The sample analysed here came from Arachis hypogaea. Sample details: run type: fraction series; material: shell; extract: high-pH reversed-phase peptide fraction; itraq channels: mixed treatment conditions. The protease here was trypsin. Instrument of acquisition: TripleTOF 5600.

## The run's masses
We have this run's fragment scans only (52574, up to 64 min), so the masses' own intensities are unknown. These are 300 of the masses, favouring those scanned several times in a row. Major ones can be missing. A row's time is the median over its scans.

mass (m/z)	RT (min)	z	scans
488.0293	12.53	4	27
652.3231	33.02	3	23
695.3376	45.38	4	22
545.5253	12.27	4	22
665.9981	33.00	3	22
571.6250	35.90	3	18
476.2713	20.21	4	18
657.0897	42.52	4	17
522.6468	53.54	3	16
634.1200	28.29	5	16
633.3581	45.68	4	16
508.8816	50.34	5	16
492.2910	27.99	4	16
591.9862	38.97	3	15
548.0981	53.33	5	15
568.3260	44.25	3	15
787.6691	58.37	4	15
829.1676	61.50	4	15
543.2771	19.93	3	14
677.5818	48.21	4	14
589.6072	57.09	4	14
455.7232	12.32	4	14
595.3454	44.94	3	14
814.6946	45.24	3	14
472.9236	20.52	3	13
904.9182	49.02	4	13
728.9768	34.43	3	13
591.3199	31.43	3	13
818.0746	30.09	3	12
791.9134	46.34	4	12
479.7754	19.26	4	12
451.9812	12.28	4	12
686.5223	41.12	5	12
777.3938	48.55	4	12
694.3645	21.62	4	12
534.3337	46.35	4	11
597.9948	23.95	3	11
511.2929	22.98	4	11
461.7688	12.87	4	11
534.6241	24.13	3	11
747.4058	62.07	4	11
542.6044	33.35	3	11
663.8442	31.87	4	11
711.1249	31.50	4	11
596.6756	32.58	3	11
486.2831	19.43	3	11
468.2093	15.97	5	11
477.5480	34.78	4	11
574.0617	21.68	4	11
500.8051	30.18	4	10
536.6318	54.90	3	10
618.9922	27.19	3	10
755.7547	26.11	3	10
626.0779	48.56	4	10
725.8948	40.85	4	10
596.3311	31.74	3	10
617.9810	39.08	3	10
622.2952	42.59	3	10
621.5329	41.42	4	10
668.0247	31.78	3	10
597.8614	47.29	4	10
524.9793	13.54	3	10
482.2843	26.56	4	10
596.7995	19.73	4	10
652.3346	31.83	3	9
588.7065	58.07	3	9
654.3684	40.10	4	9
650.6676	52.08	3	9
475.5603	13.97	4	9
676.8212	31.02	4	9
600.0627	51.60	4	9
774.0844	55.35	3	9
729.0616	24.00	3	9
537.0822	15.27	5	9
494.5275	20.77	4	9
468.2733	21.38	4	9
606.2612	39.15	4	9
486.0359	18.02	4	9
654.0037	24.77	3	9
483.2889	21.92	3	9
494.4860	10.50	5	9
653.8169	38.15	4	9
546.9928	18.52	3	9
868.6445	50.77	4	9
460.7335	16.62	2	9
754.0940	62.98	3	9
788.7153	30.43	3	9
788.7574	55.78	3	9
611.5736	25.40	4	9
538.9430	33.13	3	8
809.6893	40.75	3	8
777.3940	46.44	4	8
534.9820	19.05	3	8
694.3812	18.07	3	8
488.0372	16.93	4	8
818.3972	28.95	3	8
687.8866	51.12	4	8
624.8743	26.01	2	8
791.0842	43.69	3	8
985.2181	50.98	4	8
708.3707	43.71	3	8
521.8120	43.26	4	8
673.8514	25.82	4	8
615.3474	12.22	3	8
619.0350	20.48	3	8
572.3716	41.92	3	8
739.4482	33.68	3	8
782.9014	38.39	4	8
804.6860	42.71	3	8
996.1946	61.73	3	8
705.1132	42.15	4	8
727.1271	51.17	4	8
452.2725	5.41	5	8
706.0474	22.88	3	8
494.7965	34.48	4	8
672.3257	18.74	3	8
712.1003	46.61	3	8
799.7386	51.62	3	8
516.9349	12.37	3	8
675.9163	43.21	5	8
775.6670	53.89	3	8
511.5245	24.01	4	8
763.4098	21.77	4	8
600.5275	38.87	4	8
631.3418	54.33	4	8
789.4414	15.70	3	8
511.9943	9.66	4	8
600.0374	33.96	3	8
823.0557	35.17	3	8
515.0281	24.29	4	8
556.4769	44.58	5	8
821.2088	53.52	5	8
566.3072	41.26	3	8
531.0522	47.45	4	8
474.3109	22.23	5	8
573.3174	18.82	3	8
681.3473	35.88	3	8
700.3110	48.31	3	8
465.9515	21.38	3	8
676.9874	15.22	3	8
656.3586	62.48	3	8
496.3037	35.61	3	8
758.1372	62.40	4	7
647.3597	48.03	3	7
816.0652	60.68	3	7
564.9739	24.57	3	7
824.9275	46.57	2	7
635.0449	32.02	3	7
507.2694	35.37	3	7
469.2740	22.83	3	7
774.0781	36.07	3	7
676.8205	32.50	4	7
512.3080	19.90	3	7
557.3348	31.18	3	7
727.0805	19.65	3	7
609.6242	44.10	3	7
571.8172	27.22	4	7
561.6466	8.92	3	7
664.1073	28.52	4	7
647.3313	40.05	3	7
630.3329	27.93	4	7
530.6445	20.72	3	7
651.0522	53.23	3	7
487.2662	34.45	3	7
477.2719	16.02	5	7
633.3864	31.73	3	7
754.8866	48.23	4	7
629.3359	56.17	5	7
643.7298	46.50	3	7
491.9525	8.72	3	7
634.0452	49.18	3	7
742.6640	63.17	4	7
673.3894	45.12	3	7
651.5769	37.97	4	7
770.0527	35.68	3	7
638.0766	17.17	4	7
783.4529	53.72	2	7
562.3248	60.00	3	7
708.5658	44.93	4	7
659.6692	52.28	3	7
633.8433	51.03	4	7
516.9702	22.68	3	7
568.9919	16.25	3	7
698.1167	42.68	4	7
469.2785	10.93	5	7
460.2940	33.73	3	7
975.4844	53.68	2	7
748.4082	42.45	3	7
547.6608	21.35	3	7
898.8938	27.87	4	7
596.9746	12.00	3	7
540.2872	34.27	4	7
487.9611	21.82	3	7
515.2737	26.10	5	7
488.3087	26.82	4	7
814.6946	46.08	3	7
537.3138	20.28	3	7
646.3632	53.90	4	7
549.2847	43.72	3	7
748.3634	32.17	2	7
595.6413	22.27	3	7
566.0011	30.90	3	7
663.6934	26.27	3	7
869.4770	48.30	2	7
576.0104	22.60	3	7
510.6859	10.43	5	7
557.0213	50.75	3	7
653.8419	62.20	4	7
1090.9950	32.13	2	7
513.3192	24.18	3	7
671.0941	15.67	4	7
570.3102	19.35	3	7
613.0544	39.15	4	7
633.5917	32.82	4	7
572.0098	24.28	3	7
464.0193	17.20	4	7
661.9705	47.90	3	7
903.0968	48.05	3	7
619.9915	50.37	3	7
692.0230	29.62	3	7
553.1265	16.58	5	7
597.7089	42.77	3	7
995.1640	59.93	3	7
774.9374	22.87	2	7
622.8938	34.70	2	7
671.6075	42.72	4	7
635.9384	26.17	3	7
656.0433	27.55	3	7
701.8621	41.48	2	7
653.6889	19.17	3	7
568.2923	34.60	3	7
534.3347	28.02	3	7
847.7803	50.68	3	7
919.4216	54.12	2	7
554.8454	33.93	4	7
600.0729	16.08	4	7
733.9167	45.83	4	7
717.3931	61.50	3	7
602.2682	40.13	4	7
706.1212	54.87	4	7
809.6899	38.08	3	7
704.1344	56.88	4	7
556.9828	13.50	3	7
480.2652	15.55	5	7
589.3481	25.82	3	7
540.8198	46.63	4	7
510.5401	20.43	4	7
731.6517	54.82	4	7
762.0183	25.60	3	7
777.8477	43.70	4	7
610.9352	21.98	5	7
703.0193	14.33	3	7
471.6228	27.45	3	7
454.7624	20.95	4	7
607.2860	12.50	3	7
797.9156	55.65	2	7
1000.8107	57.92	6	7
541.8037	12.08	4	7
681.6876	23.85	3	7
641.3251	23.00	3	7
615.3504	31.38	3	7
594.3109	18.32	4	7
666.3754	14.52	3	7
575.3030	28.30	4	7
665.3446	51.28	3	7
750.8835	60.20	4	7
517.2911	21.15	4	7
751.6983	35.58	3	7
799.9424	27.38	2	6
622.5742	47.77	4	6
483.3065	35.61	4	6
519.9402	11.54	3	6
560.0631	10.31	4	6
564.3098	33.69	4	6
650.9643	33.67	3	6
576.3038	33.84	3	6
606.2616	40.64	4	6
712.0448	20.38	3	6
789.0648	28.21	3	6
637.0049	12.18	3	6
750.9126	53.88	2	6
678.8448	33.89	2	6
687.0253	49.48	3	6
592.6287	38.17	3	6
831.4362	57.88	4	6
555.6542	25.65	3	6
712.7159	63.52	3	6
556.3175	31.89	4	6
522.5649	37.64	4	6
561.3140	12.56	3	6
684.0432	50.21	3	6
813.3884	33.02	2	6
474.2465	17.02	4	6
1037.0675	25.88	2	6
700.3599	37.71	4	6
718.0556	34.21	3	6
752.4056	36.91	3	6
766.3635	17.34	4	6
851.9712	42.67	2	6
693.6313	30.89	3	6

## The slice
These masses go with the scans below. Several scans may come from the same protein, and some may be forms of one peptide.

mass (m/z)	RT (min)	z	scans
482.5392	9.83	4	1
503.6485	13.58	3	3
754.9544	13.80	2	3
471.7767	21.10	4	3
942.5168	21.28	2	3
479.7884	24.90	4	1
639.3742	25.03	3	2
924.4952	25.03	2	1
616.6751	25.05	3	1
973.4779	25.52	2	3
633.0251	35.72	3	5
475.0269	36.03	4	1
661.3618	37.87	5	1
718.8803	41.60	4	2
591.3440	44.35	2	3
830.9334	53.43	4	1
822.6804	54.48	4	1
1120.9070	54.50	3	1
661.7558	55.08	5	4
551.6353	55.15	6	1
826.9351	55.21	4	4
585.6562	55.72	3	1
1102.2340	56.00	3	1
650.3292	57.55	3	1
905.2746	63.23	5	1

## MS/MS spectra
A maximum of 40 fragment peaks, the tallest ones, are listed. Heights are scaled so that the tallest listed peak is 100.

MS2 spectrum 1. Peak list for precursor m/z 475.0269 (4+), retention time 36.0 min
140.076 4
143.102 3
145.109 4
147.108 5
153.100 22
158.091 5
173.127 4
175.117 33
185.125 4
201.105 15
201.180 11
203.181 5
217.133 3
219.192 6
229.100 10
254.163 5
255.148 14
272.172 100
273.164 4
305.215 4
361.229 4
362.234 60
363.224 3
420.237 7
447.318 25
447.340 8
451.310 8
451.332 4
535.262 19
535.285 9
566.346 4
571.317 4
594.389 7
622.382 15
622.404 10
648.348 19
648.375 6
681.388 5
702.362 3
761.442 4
Annotation: 420.237 (b1), 451.310 (y1), 535.262 (b2), 566.346 (y2), 648.348 (b3), 761.442 (b4)
First choice: [iTRAQ8plex]-DDLIAALTVNDK[iTRAQ8plex] at M+1 - 65%
From: Uncharacterized protein (Ahy_A04g017726, A0A444ZQ84), if the peptide is right

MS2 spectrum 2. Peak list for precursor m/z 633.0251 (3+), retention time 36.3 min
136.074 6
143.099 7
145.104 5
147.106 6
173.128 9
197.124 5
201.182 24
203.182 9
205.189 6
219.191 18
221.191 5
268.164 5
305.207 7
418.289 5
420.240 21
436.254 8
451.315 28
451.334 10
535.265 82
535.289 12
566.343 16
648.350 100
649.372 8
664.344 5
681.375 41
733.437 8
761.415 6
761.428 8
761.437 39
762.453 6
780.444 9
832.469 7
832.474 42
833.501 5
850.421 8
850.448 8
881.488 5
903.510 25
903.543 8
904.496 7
Annotation: 420.240 (b1), 451.315 (y1), 535.265 (b2), 566.343 (y2), 648.350 (b3), 664.344 (y3-17), 681.375 (y3), 733.437 (a4), 761.437 (b4), 780.444 (y4), 832.469 (b5), 881.488 (y5), 903.510 (b6)
First choice: [iTRAQ8plex]-DDLIAALTVN[Deamidated]DK[iTRAQ8plex] - 99%
From: Uncharacterized protein (Ahy_A04g017726, A0A444ZQ84)

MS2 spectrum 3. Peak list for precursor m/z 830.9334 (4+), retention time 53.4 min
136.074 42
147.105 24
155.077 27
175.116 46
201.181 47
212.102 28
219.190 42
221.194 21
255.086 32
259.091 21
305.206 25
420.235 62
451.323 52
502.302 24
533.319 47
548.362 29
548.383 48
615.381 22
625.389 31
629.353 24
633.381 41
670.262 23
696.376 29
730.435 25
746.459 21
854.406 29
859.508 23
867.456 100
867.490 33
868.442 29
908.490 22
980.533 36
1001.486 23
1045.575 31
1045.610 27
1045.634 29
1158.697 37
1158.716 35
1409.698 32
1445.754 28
Annotation: 451.323 (y1), 502.302 (b2-18), 615.381 (b3-18), 625.389 (y3), 633.381 (b3), 1045.610 (b8), 1158.697 (b9), 1445.754 (y11)
First choice: [iTRAQ8plex]-QSLINAGGIIEQSFLPGGFSVEM[Oxidation]SSK[iTRAQ8plex] - 60%
From: a variant or close relative of Lipoxygenase (Ahy_A09g045487, A0A445BMH5), if the peptide is right

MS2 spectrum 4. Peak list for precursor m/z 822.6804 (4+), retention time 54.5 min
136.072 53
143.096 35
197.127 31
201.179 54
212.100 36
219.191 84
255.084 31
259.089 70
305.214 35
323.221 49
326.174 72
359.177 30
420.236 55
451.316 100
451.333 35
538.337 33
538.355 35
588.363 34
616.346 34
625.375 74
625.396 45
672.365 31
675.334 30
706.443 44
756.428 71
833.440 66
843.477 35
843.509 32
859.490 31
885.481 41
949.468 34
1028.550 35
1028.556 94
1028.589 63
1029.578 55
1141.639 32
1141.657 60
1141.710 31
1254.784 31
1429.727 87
Annotation: 212.100 (int(PGG)), 305.214 (intact tag), 451.316 (y1), 538.355 (y2), 625.375 (y3), 756.428 (y4), 843.477 (b5), 885.481 (y5), 1028.556 (b8), 1141.657 (b9), 1429.727 (y11)
First choice: [iTRAQ8plex]-QSLIN[Ammonia-loss]AGGIIEQSFLPGGFSVEMSSK[iTRAQ8plex] - 25%; else [iTRAQ8plex]-Q[Ammonia-loss]SLINAGGIIEQSFLPGGFSVEMSSK[iTRAQ8plex] - 10%
From: a variant or close relative of Lipoxygenase (Ahy_A09g045487, A0A445BMH5), if the peptide is right

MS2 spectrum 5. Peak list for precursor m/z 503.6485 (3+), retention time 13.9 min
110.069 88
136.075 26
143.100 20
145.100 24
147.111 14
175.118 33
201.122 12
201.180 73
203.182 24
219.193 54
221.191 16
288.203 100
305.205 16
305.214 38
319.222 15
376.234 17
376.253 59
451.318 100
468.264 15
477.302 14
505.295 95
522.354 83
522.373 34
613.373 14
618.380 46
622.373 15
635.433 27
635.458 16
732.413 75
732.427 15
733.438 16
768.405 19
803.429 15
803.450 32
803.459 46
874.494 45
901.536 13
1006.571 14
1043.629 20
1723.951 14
Annotation: 305.214 (intact tag), 376.253 (b1), 451.318 (y1), 477.302 (a2), 505.295 (b2), 522.354 (y2), 618.380 (b3), 635.433 (y3), 732.413 (b4), 803.459 (b5), 874.494 (b6)
First choice: [iTRAQ8plex]-AELNAAIAK[iTRAQ8plex] - 99%
From: MICOS complex subunit MIC60 (Ahy_B03g063449, A0A444ZX73)

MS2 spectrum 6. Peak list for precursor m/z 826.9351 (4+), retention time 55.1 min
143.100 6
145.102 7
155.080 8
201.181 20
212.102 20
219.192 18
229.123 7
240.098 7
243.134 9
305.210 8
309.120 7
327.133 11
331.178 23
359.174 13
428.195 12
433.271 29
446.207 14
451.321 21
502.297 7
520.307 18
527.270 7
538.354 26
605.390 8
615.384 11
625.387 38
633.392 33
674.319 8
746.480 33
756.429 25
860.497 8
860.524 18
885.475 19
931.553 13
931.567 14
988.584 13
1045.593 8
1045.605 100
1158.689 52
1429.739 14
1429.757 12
Annotation: 212.102 (int(PGG)), 243.134 (int(IE)), 359.174 (int(PGGF)), 433.271 (b1), 446.207 (int(PGGFS)), 451.321 (y1), 502.297 (b2-18), 520.307 (b2), 538.354 (y2), 605.390 (a3), 615.384 (b3-18), 625.387 (y3), 633.392 (b3), 746.480 (b4), 756.429 (y4), 860.524 (b5), 885.475 (y5), 931.553 (b6), 988.584 (b7), 1045.593 (b8), 1158.689 (b9), 1429.739 (y11)
First choice: [iTRAQ8plex]-QSLINAGGIIEQSFLPGGFSVEMSSK[iTRAQ8plex] - 99%
From: a variant or close relative of Lipoxygenase (Ahy_A09g045487, A0A445BMH5)

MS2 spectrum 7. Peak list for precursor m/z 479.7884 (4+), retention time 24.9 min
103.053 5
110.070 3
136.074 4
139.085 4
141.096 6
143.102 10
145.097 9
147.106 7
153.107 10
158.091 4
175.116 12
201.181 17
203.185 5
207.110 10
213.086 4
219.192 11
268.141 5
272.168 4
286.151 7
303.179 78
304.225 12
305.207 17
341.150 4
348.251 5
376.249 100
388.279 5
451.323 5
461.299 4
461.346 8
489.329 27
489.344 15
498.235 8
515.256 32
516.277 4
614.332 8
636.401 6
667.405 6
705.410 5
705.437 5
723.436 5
Annotation: 158.091 (y1-17), 175.116 (y1), 213.086 (int(PD)), 286.151 (y2-17), 303.179 (y2), 348.251 (a1), 376.249 (b1), 461.346 (a2), 489.329 (b2), 498.235 (y4-17), 515.256 (y4), 614.332 (y5), 636.401 (b3), 667.405 (int(SFK[iTRAQ8plex])), 705.437 (b4-18), 723.436 (b4)
First choice: [iTRAQ8plex]-AIFSFK[iTRAQ8plex]VPDQR - 99%
From: Uncharacterized protein (Ahy_A04g017726, A0A444ZQ84)

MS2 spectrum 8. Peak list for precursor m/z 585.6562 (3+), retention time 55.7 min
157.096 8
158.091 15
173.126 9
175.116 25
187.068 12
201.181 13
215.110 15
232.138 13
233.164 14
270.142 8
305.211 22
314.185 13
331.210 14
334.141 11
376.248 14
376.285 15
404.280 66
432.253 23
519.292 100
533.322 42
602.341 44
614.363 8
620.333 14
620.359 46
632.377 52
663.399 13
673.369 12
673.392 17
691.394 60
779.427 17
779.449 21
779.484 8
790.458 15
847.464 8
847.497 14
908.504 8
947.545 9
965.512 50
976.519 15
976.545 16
Annotation: 157.096 (int(VG)), 158.091 (y1-17), 175.116 (y1), 215.110 (y2-17), 232.138 (y2), 314.185 (y3-17), 331.210 (y3), 334.141 (int(GEF)), 376.285 (a1), 404.280 (b1), 432.253 (y4), 519.292 (y5), 533.322 (b2), 602.341 (b3-18), 614.363 (y6-18), 620.359 (b3), 632.377 (y6), 663.399 (a4), 673.392 (b4-18), 691.394 (b4), 779.449 (y7), 790.458 (b5), 847.497 (b6), 965.512 (y9), 976.519 (b7)
First choice: [iTRAQ8plex]-VESAVGEFLSTVGR - 99%
From: Uncharacterized protein (Ahy_A02g007510, A0A445ECE1)

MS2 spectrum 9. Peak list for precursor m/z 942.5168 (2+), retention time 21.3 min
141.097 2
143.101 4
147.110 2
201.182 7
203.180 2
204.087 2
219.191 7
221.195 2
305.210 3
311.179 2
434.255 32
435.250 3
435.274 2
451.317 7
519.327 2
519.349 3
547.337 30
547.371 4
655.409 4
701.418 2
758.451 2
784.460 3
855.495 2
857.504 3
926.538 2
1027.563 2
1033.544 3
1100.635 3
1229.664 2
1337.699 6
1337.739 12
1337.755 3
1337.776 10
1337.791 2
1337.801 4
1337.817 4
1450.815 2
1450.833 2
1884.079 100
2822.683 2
Annotation: 434.255 (b1), 451.317 (y1), 519.349 (a2), 547.337 (b2), 655.409 (y3), 701.418 (b4), 784.460 (y4), 855.495 (y5), 857.504 (b6), 926.538 (y6), 1027.563 (y7), 1100.635 (b9), 1229.664 (b10), 1337.739 (y11), 1450.815 (y12), 1884.079 (prec)
First choice: [iTRAQ8plex]-EIPGGVTAAEGFK[iTRAQ8plex] - 99%
From: Arginine biosynthesis bifunctional protein ArgJ, chloroplastic (Ahy_B02g059035, A0A445AFY6)

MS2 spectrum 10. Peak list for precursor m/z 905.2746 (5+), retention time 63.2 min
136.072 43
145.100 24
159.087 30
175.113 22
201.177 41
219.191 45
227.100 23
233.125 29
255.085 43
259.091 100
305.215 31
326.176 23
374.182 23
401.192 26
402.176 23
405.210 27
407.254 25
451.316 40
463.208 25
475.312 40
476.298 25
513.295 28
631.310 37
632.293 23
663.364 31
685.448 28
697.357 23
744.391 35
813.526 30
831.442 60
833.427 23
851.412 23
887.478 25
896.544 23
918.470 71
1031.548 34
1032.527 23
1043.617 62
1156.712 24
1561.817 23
Annotation: 305.215 (intact tag), 405.210 (y3), 475.312 (b2), 631.310 (y5), 663.364 (int(DK[iTRAQ8plex]D)), 685.448 (b4), 744.391 (y6), 813.526 (b5), 831.442 (y7), 896.544 (b6-18), 918.470 (y8), 1031.548 (y9), 1043.617 (b7), 1156.712 (b8)
First choice: [iTRAQ8plex]-GLPIQTEIASLQSSLEDTDK[iTRAQ8plex]DSILN[Deamidated]LVLSSLPEETR at M+1 - 55%; else [iTRAQ8plex]-GLPIQTEIASLQ[Deamidated]SSLEDTDK[iTRAQ8plex]DSILNLVLSSLPEETR at M+1 - 20%; else [iTRAQ8plex]-GLPIQTEIASLQ[Deamidated]SSLEDTDK[iTRAQ8plex]DSILN[Deamidated]LVLSSLPEETR - 10%
From: MICOS complex subunit MIC60 (Ahy_B03g063449, A0A444ZX73)

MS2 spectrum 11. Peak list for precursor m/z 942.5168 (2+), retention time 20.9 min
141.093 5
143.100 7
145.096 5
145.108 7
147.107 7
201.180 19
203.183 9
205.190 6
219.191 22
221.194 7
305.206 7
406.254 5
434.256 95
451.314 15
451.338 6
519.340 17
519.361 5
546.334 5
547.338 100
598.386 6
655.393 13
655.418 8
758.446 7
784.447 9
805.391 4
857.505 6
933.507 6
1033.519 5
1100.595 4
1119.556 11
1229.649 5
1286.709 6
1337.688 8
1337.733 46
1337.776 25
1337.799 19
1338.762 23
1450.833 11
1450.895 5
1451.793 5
Same precursor as scan 9 and at about the same time. Shared peaks include scan 9's b2, b6, b10, y1, y3, y4, y11 and y12.
Annotation: 406.254 (a1), 434.256 (b1), 451.314 (y1), 519.340 (a2), 547.338 (b2), 598.386 (y2), 655.418 (y3), 758.446 (b5), 784.447 (y4), 857.505 (b6), 1229.649 (b10), 1286.709 (b11), 1337.733 (y11), 1450.833 (y12)
First choice: [iTRAQ8plex]-EIPGGVTAAEGFK[iTRAQ8plex] - 99%
From: Arginine biosynthesis bifunctional protein ArgJ, chloroplastic (Ahy_B02g059035, A0A445AFY6)

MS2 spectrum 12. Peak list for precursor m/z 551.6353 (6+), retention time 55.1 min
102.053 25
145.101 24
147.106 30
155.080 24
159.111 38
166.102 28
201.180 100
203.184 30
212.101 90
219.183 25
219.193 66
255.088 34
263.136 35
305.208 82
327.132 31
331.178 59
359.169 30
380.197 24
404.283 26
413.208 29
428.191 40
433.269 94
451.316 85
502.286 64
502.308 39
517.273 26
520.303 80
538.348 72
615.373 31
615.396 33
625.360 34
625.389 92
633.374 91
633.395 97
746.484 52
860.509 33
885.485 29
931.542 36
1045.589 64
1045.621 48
The same neutral mass as scan 6, at another charge and at about the same time. Shared peaks include scan 6's b3, b4, b5, b6, b8, y1, y2 and y3.
Annotation: 155.080 (int(PG)), 212.101 (int(PGG)), 359.169 (int(PGGF)), 433.269 (b1), 451.316 (y1), 502.286 (b2-18), 520.303 (b2), 538.348 (y2), 615.373 (b3-18), 625.389 (y3), 633.395 (b3), 746.484 (b4), 860.509 (b5), 931.542 (b6), 1045.589 (b8)
First choice: [iTRAQ8plex]-QSLINAGGIIEQSFLPGGFSVEMSSK[iTRAQ8plex] - 90%
From: a variant or close relative of Lipoxygenase (Ahy_A09g045487, A0A445BMH5)

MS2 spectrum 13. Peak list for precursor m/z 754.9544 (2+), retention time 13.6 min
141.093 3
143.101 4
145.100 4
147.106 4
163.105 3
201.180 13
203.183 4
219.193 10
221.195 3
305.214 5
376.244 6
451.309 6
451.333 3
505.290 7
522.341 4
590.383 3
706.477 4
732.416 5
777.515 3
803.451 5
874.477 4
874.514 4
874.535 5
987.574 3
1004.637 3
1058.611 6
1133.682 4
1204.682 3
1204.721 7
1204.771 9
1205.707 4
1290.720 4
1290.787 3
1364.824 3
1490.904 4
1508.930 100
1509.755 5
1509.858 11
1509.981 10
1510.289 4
The same neutral mass as scan 5, at another charge and at about the same time. Recurring here: scan 5's b1, b2, b4, b5 and b6.
Annotation: 305.214 (intact tag), 376.244 (b1), 505.290 (b2), 590.383 (a3), 706.477 (y4), 732.416 (b4), 777.515 (y5), 803.451 (b5), 874.477 (b6), 874.535 (y6-17), 987.574 (b7), 1004.637 (y7), 1058.611 (b8), 1133.682 (y8)
First choice: [iTRAQ8plex]-AELNAAIAK[iTRAQ8plex] - 99%
From: MICOS complex subunit MIC60 (Ahy_B03g063449, A0A444ZX73)

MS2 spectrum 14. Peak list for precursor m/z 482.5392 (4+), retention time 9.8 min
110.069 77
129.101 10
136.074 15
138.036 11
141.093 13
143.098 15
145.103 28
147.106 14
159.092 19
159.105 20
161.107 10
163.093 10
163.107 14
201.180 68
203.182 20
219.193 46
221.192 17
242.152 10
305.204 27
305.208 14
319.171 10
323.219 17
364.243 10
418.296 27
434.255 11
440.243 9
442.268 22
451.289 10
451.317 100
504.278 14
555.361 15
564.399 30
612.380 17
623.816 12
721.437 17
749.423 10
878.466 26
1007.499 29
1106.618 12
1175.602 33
Annotation: 110.069 (Imm-H), 305.208 (intact tag), 442.268 (b1), 451.317 (y1), 555.361 (b2), 564.399 (y2), 612.380 (b3), 623.816 (b9-18^2), 721.437 (a4), 749.423 (b4), 878.466 (b5), 1175.602 (b8-18)
First choice: [iTRAQ8plex]-HLGHEEVSAVIK[iTRAQ8plex] - 99%
From: RING-type E3 ubiquitin transferase (Ahy_A01g004282, A0A445EVD3)

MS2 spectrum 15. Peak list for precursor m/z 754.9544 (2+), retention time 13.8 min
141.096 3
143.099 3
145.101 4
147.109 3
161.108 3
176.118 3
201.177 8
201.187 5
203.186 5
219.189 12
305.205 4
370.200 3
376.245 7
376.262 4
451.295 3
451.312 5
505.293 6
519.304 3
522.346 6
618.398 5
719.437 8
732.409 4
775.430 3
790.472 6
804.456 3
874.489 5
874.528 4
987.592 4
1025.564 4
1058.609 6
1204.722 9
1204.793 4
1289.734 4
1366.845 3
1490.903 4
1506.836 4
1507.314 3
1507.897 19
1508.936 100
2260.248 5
Same precursor as scan 13 and at about the same time. The peaks in common include scan 13's b1, b2, b4, b6, b7 and b8.
Annotation: 376.245 (b1), 451.312 (y1), 505.293 (b2), 522.346 (y2), 618.398 (y3-17), 732.409 (b4), 874.489 (b6), 874.528 (y6-17), 987.592 (b7), 1058.609 (b8)
First choice: [iTRAQ8plex]-AELNAAIAK[iTRAQ8plex] - 99%
From: MICOS complex subunit MIC60 (Ahy_B03g063449, A0A444ZX73)

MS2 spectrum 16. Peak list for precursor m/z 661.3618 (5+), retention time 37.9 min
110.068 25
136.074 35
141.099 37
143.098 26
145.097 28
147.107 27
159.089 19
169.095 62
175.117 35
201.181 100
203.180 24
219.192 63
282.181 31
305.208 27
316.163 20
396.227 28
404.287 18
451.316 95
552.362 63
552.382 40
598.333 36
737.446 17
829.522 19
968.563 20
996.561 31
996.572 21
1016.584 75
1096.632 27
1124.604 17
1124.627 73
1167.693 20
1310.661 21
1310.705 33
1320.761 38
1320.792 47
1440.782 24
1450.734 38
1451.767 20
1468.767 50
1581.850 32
Annotation: 136.074 (Imm-Y), 282.181 (int(PAI)), 396.227 (int(PAIN)), 451.316 (y1), 552.362 (y2), 598.333 (b7^2), 968.563 (y15^2), 996.561 (b5), 1096.632 (a6), 1124.627 (b6), 1310.661 (b8), 1450.734 (b10-18), 1468.767 (b10), 1581.850 (b11)
First choice: [iTRAQ8plex]-RLYQMQAN[Deamidated]GTLLFPAINVNDSVTK[iTRAQ8plex] - 85%
From: Adenosylhomocysteinase (Ahy_B03g061767, A0A444ZRU7)

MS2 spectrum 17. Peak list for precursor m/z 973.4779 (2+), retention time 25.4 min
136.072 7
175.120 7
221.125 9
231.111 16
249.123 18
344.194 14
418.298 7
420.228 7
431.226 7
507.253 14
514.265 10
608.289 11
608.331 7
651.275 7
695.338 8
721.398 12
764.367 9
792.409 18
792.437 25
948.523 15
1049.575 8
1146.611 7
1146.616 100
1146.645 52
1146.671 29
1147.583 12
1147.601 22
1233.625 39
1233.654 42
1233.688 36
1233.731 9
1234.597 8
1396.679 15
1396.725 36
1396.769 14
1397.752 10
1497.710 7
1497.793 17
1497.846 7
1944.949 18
Annotation: 175.120 (y1), 221.125 (a2), 231.111 (b2-18), 249.123 (b2), 344.194 (b3-18), 420.228 (y4), 431.226 (b4-18), 507.253 (y5), 608.289 (y6), 608.331 (y13-18^2), 695.338 (b6-18), 721.398 (y7), 792.409 (y8), 948.523 (y10), 1049.575 (y11), 1146.611 (y12), 1233.654 (y13), 1396.725 (y14)
First choice: FTISTYSPTGVAITSSGTR - 99%
From: Uncharacterized protein (Ahy_A04g017726, A0A444ZQ84)

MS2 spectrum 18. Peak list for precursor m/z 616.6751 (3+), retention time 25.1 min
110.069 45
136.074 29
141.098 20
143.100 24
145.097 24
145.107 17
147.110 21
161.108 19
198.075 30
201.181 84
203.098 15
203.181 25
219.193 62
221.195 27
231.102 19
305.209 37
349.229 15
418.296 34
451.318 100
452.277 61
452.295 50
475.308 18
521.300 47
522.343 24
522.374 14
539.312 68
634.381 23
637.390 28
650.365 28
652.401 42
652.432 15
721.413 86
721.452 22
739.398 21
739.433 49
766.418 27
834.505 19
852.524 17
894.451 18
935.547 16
Annotation: 451.318 (y1), 452.277 (b1), 521.300 (b2-18), 539.312 (b2), 634.381 (b3-18), 637.390 (y3), 652.401 (b3), 721.413 (b4-18), 739.433 (b4), 766.418 (y4), 834.505 (b5-18), 852.524 (b5), 935.547 (b6-18)
First choice: [iTRAQ8plex]-FSLSLTEEDAK[iTRAQ8plex] - 99%
From: Mitochondrial ATP synthase 6 kDa subunit (Ahy_B08g094167, A0A444Y810)

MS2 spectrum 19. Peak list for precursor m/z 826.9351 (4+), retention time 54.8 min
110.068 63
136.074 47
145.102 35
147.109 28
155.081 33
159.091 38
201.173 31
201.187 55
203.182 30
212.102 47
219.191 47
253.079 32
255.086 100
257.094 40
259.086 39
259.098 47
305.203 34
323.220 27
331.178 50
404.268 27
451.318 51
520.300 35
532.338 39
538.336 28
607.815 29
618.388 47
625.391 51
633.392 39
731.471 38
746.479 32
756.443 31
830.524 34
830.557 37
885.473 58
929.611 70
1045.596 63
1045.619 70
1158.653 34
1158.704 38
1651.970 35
The same precursor as scan 6 and at about the same time. The peaks in common include that scan's b3, b4, b8, b9, y1, y3, y4 and y5.
Annotation: 451.318 (y1), 520.300 (b2), 625.391 (y3), 633.392 (b3), 746.479 (b4), 756.443 (y4), 885.473 (y5), 1045.596 (b8), 1158.704 (b9)
First choice: [iTRAQ8plex]-QSLINAGGIIEQSFLPGGFSVEMSSK[iTRAQ8plex] - 90%
From: a variant or close relative of Lipoxygenase (Ahy_A09g045487, A0A445BMH5)

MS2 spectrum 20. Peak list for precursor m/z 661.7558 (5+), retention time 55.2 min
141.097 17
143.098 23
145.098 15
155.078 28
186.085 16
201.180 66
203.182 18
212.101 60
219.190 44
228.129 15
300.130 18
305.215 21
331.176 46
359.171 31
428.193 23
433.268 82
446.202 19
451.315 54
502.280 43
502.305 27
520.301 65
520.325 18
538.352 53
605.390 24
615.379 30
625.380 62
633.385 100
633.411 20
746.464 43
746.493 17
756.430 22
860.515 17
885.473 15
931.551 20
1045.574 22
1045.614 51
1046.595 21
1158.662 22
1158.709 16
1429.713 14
Same neutral mass as scan 12, at another charge and at about the same time. Recurring here: that scan's b1, b2, b3, b5, b6, y1, y2 and y3.
Annotation: 212.101 (int(PGG)), 300.130 (int(NAGG)), 359.171 (int(PGGF)), 433.268 (b1), 446.202 (int(PGGFS)), 451.315 (y1), 520.301 (b2), 538.352 (y2), 605.390 (a3), 615.379 (b3-18), 625.380 (y3), 633.385 (b3), 746.464 (b4), 756.430 (y4), 860.515 (b5), 885.473 (y5), 931.551 (b6), 1045.614 (b8), 1158.662 (b9), 1429.713 (y11)
First choice: [iTRAQ8plex]-QSLINAGGIIEQSFLPGGFSVEMSSK[iTRAQ8plex] - 99%
From: a variant or close relative of Lipoxygenase (Ahy_A09g045487, A0A445BMH5)

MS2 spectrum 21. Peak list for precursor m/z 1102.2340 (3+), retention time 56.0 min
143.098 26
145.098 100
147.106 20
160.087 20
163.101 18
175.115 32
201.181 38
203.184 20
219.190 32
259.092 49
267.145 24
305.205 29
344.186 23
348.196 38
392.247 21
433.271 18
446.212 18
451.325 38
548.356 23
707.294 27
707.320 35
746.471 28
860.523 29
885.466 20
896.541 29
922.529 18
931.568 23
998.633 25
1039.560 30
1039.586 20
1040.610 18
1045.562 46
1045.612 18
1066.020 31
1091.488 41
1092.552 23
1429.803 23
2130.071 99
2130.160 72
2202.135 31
Same neutral mass as scan 6, in a different charge state. Recurring here: scan 6's b1, b4, b5, b6, b8, y1 and y5.
Annotation: 348.196 (int(SFL)), 433.271 (b1), 451.325 (y1), 746.471 (b4), 860.523 (b5), 885.466 (y5), 931.568 (b6), 1045.612 (b8), 2130.071 (y17-17)
First choice: [iTRAQ8plex]-QSLINAGGIIEQSFLPGGFSVEMSSK[iTRAQ8plex] - 90%
From: a variant or close relative of Lipoxygenase (Ahy_A09g045487, A0A445BMH5)

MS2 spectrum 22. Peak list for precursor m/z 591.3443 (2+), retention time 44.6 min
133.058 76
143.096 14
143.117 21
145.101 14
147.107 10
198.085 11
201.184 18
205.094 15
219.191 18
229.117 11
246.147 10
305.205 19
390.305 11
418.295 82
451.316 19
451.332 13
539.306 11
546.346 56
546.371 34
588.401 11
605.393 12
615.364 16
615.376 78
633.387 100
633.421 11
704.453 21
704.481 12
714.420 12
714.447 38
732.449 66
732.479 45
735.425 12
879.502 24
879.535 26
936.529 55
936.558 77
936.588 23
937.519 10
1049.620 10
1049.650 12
Annotation: 229.117 (y2-17), 246.147 (y2), 390.305 (a1), 418.295 (b1), 546.346 (b2), 605.393 (a3), 615.376 (b3-18), 633.387 (b3), 714.447 (b4-18), 732.449 (b4), 879.535 (b5), 936.558 (b6), 1049.620 (b7)
First choice: [iTRAQ8plex]-LQSVFGLN - 99%
From: Lipoxygenase (Ahy_A09g045487, A0A445BMH5)

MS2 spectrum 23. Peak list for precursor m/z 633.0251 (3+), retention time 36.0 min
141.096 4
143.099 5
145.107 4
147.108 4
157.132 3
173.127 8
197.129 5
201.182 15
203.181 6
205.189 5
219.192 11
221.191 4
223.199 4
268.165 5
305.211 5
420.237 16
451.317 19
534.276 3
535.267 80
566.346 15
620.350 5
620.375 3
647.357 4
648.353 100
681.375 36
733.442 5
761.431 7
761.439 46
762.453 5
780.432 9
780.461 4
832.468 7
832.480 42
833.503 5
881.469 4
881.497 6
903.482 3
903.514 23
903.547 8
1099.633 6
Same precursor as scan 2 and at about the same time. The peaks in common include that scan's b4, b5, b6, y1, y2, y3, y4 and y5.
Annotation: 305.211 (intact tag), 420.237 (b1), 451.317 (y1), 535.267 (b2), 566.346 (y2), 620.350 (a3), 648.353 (b3), 681.375 (y3), 733.442 (a4), 761.431 (b4), 780.432 (y4), 832.468 (b5), 881.497 (y5), 903.514 (b6), 1099.633 (b8-18)
First choice: [iTRAQ8plex]-DDLIAALTVN[Deamidated]DK[iTRAQ8plex] - 99%
From: Uncharacterized protein (Ahy_A04g017726, A0A444ZQ84)

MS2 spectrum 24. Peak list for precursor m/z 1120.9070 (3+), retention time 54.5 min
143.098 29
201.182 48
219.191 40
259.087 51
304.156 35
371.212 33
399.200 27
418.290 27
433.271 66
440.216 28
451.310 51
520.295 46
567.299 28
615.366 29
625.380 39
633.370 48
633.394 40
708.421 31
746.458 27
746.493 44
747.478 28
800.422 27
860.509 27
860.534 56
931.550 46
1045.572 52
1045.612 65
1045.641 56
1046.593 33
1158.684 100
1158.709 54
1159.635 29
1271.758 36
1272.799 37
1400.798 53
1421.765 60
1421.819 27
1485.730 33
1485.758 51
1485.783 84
Annotation: 399.200 (int(PGPF)), 433.271 (b1), 451.310 (y1), 520.295 (b2), 615.366 (b3-18), 625.380 (y3), 633.394 (b3), 708.421 (y4-64), 746.458 (b4), 860.509 (b5), 931.550 (b6), 1045.612 (b8), 1158.684 (b9), 1271.758 (b10), 1400.798 (b11), 1485.758 (y11)
First choice: [iTRAQ8plex]-QSLINAGGIIEQSFLPGPFSVEM[Oxidation]SSK[iTRAQ8plex] - 98%
From: Lipoxygenase (Ahy_A09g045487, A0A445BMH5)

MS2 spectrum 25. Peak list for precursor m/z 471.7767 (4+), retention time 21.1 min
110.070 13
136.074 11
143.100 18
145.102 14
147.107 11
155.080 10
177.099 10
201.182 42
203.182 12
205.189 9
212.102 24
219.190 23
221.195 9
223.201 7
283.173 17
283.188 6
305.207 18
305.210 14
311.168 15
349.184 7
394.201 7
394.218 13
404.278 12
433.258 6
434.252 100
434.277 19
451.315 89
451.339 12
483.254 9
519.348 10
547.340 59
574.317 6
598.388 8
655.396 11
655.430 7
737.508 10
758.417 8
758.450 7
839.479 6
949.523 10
The same neutral mass as scan 9, in a different charge state and at about the same time. The peaks in common include that scan's b1, b2, y1 and y3.
Annotation: 155.080 (int(PG)), 212.102 (int(PGG)), 305.210 (intact tag), 311.168 (int(PGGV)), 434.252 (b1), 451.315 (y1), 483.254 (int(PGGVTA)), 519.348 (a2), 547.340 (b2), 598.388 (y2), 655.396 (y3), 758.450 (b5), 839.479 (b6-18)
First choice: [iTRAQ8plex]-EIPGGVTAAEGFK[iTRAQ8plex] - 99%
From: Arginine biosynthesis bifunctional protein ArgJ, chloroplastic (Ahy_B02g059035, A0A445AFY6)

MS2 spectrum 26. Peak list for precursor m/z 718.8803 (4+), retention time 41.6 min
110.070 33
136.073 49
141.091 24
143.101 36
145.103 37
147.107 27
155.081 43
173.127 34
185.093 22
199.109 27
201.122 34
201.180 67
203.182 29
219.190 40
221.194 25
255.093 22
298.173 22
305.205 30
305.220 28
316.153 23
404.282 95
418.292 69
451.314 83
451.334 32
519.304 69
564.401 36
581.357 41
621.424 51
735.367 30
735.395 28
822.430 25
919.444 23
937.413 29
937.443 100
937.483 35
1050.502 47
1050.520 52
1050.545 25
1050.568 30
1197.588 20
Annotation: 404.282 (b1), 451.314 (y1), 519.304 (b2), 564.401 (y2), 621.424 (y3), 735.395 (b4), 822.430 (b5), 919.444 (b6-18), 937.443 (b6), 1050.520 (b7), 1197.588 (b8)
First choice: [iTRAQ8plex]-VDTDSN[Deamidated]LFTTITVDEPTPGLK[iTRAQ8plex] - 95%
From: Uncharacterized protein (Ahy_A04g017726, A0A444ZQ84)

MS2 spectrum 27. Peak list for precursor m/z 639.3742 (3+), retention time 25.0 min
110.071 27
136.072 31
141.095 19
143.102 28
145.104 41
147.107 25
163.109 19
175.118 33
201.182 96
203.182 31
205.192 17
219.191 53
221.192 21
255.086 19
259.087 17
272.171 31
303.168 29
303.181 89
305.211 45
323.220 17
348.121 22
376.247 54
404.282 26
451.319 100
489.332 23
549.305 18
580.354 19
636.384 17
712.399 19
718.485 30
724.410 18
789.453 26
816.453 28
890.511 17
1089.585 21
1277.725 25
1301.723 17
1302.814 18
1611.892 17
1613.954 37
The same neutral mass as scan 7, at another charge and at about the same time. The peaks in common include that scan's b1, b2, y1 and y2.
Annotation: 175.118 (y1), 303.181 (y2), 305.211 (intact tag), 376.247 (b1), 489.332 (b2), 1302.814 (b6), 1613.954 (b9)
First choice: [iTRAQ8plex]-AIFSFK[iTRAQ8plex]VPDQR - 98%
From: Uncharacterized protein (Ahy_A04g017726, A0A444ZQ84)

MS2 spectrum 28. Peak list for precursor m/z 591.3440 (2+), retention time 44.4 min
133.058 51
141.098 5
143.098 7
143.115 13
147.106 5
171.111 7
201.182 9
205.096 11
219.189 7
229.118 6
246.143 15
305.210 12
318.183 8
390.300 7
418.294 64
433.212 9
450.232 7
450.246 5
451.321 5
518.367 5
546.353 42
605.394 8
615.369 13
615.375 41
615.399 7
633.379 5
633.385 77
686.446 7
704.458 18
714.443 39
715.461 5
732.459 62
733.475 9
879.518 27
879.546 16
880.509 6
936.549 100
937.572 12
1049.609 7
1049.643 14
The same precursor as scan 22 and at about the same time. Recurring here: scan 22's b1, b2, b3, b4, b5, b6 and y2.
Annotation: 133.058 (y1), 171.111 (int(GL)), 205.096 (int(FG)), 229.118 (y2-17), 246.143 (y2), 305.210 (intact tag), 390.300 (a1), 418.294 (b1), 433.212 (y4-17), 450.232 (y4), 546.353 (b2), 605.394 (a3), 615.375 (b3-18), 633.385 (b3), 704.458 (a4), 714.443 (b4-18), 732.459 (b4), 879.518 (b5), 936.549 (b6)
First choice: [iTRAQ8plex]-LQSVFGLN - 99%
From: Lipoxygenase (Ahy_A09g045487, A0A445BMH5)

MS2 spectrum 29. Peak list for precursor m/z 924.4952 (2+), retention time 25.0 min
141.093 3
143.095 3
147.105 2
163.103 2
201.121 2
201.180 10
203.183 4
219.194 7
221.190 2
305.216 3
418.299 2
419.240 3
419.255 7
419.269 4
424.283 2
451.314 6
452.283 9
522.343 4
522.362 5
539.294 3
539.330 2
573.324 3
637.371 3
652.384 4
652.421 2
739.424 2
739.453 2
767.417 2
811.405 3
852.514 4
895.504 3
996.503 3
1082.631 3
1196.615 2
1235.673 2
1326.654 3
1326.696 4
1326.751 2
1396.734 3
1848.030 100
Same neutral mass as scan 18, in a different charge state and at about the same time. Recurring here: scan 18's b1, b4, b5 and y1.
Annotation: 424.283 (a1), 451.314 (y1), 452.283 (b1), 522.362 (y2), 637.371 (y3), 652.384 (b3), 739.424 (b4), 852.514 (b5), 996.503 (y6), 1196.615 (y8), 1326.654 (b9), 1396.734 (y10)
First choice: [iTRAQ8plex]-FSLSLTEEDAK[iTRAQ8plex] - 99%
From: Mitochondrial ATP synthase 6 kDa subunit (Ahy_B08g094167, A0A444Y810)

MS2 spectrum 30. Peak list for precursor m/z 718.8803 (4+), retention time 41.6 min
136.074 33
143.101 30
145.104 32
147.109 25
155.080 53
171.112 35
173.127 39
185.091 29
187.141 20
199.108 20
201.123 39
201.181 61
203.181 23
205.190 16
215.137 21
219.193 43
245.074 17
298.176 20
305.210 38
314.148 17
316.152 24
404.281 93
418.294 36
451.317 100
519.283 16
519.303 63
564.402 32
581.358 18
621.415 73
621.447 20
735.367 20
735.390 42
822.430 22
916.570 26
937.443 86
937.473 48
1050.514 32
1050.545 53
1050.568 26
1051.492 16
Same precursor as scan 26 and at about the same time. Shared peaks include that scan's b2, b4, b5, b6, b7, y1, y2 and y3.
Annotation: 305.210 (intact tag), 316.152 (int(SN[Deamidated]L)), 404.281 (b1), 451.317 (y1), 519.303 (b2), 564.402 (y2), 621.415 (y3), 735.390 (b4), 822.430 (b5), 916.570 (y6), 937.443 (b6), 1050.514 (b7)
First choice: [iTRAQ8plex]-VDTDSN[Deamidated]LFTTITVDEPTPGLK[iTRAQ8plex] - 95%
From: Uncharacterized protein (Ahy_A04g017726, A0A444ZQ84)

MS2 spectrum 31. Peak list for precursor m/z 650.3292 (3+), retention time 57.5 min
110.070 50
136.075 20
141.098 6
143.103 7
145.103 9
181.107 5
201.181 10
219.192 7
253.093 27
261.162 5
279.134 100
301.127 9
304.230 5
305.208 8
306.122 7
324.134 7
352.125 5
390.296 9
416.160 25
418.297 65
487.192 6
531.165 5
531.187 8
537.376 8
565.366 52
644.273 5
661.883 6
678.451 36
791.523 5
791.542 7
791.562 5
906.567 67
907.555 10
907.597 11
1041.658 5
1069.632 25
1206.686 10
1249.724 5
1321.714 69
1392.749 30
Annotation: 110.070 (Imm-H), 136.075 (Imm-Y), 253.093 (int(HD)), 261.162 (int(FI)), 279.134 (y2), 324.134 (int(HDA)), 416.160 (int(DYH)), 418.297 (b1), 487.192 (int(YHDA)), 531.187 (int(DYHD)), 537.376 (a2), 565.366 (b2), 678.451 (b3), 791.542 (b4), 906.567 (b5), 1069.632 (b6), 1206.686 (b7), 1321.714 (b8), 1392.749 (b9)
First choice: [iTRAQ8plex]-LFILDYHDAFMPY - 99%
From: Lipoxygenase (Ahy_A09g045487, A0A445BMH5)

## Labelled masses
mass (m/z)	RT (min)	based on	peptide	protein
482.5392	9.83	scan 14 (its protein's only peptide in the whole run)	[iTRAQ8plex]-HLGHEEVSAVIK[iTRAQ8plex]	RING-type E3 ubiquitin transferase (A0A445EVD3) (rests on one peptide)
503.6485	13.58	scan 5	[iTRAQ8plex]-AELNAAIAK[iTRAQ8plex]	MICOS complex subunit MIC60 (A0A444ZX73)
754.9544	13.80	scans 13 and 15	[iTRAQ8plex]-AELNAAIAK[iTRAQ8plex]	MICOS complex subunit MIC60 (A0A444ZX73)
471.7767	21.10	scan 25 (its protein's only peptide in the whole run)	[iTRAQ8plex]-EIPGGVTAAEGFK[iTRAQ8plex]	Arginine biosynthesis bifunctional protein ArgJ, chloroplastic (A0A445AFY6) (rests on one peptide)
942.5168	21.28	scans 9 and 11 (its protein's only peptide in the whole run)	[iTRAQ8plex]-EIPGGVTAAEGFK[iTRAQ8plex]	Arginine biosynthesis bifunctional protein ArgJ, chloroplastic (A0A445AFY6) (rests on one peptide)
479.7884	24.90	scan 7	[iTRAQ8plex]-AIFSFK[iTRAQ8plex]VPDQR	Uncharacterized protein (A0A444ZQ84)
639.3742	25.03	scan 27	[iTRAQ8plex]-AIFSFK[iTRAQ8plex]VPDQR	Uncharacterized protein (A0A444ZQ84)
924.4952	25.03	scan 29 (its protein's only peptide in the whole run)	[iTRAQ8plex]-FSLSLTEEDAK[iTRAQ8plex]	Mitochondrial ATP synthase 6 kDa subunit (A0A444Y810) (rests on one peptide)
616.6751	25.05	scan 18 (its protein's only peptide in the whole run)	[iTRAQ8plex]-FSLSLTEEDAK[iTRAQ8plex]	Mitochondrial ATP synthase 6 kDa subunit (A0A444Y810) (rests on one peptide)
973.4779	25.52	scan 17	FTISTYSPTGVAITSSGTR	Uncharacterized protein (A0A444ZQ84)
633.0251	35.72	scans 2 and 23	[iTRAQ8plex]-DDLIAALTVN[Deamidated]DK[iTRAQ8plex]	Uncharacterized protein (A0A444ZQ84)
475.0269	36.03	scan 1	[iTRAQ8plex]-DDLIAALTVNDK[iTRAQ8plex] at M+1 (uncertain)	Uncharacterized protein (A0A444ZQ84), if the peptide is right
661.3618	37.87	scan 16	[iTRAQ8plex]-RLYQMQAN[Deamidated]GTLLFPAINVNDSVTK[iTRAQ8plex]	Adenosylhomocysteinase (A0A444ZRU7)
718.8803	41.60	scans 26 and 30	[iTRAQ8plex]-VDTDSN[Deamidated]LFTTITVDEPTPGLK[iTRAQ8plex]	Uncharacterized protein (A0A444ZQ84)
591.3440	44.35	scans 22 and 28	[iTRAQ8plex]-LQSVFGLN	Lipoxygenase (A0A445BMH5)
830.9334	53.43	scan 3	[iTRAQ8plex]-QSLINAGGIIEQSFLPGGFSVEM[Oxidation]SSK[iTRAQ8plex] (uncertain)	a variant or close relative of Lipoxygenase (A0A445BMH5), if the peptide is right
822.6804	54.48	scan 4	[iTRAQ8plex]-QSLIN[Ammonia-loss]AGGIIEQSFLPGGFSVEMSSK[iTRAQ8plex] (only a guess)	a variant or close relative of Lipoxygenase (A0A445BMH5), if the peptide is right
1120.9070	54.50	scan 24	[iTRAQ8plex]-QSLINAGGIIEQSFLPGPFSVEM[Oxidation]SSK[iTRAQ8plex]	Lipoxygenase (A0A445BMH5)
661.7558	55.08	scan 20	[iTRAQ8plex]-QSLINAGGIIEQSFLPGGFSVEMSSK[iTRAQ8plex]	a variant or close relative of Lipoxygenase (A0A445BMH5)
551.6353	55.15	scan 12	[iTRAQ8plex]-QSLINAGGIIEQSFLPGGFSVEMSSK[iTRAQ8plex]	a variant or close relative of Lipoxygenase (A0A445BMH5)
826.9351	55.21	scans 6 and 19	[iTRAQ8plex]-QSLINAGGIIEQSFLPGGFSVEMSSK[iTRAQ8plex]	a variant or close relative of Lipoxygenase (A0A445BMH5)
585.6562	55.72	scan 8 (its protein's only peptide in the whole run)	[iTRAQ8plex]-VESAVGEFLSTVGR	Uncharacterized protein (A0A445ECE1) (rests on one peptide)
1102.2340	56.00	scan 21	[iTRAQ8plex]-QSLINAGGIIEQSFLPGGFSVEMSSK[iTRAQ8plex]	a variant or close relative of Lipoxygenase (A0A445BMH5)
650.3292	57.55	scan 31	[iTRAQ8plex]-LFILDYHDAFMPY	Lipoxygenase (A0A445BMH5)
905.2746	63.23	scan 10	[iTRAQ8plex]-GLPIQTEIASLQSSLEDTDK[iTRAQ8plex]DSILN[Deamidated]LVLSSLPEETR at M+1 (uncertain)	MICOS complex subunit MIC60 (A0A444ZX73)

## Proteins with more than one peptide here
- Scans 2, 7, 17, 23, 26, 27 and 30: 4 peptides of Uncharacterized protein (Ahy_A04g017726, A0A444ZQ84). These scans cover residues 29-47, 71-102 and 167-178 of its 276 residues. Scan 1 may belong here too.
- Scans 5, 10, 13 and 15: 2 peptides of MICOS complex subunit MIC60 (Ahy_B03g063449, A0A444ZX73). These scans cover residues 416-424 and 451-486 of its 640 residues.
- Scans 6, 12, 19, 20, 21, 22, 24, 28 and 31: 4 peptides of Lipoxygenase (Ahy_A09g045487, A0A445BMH5) or of its close relatives. Scans 3 and 4 may belong here too.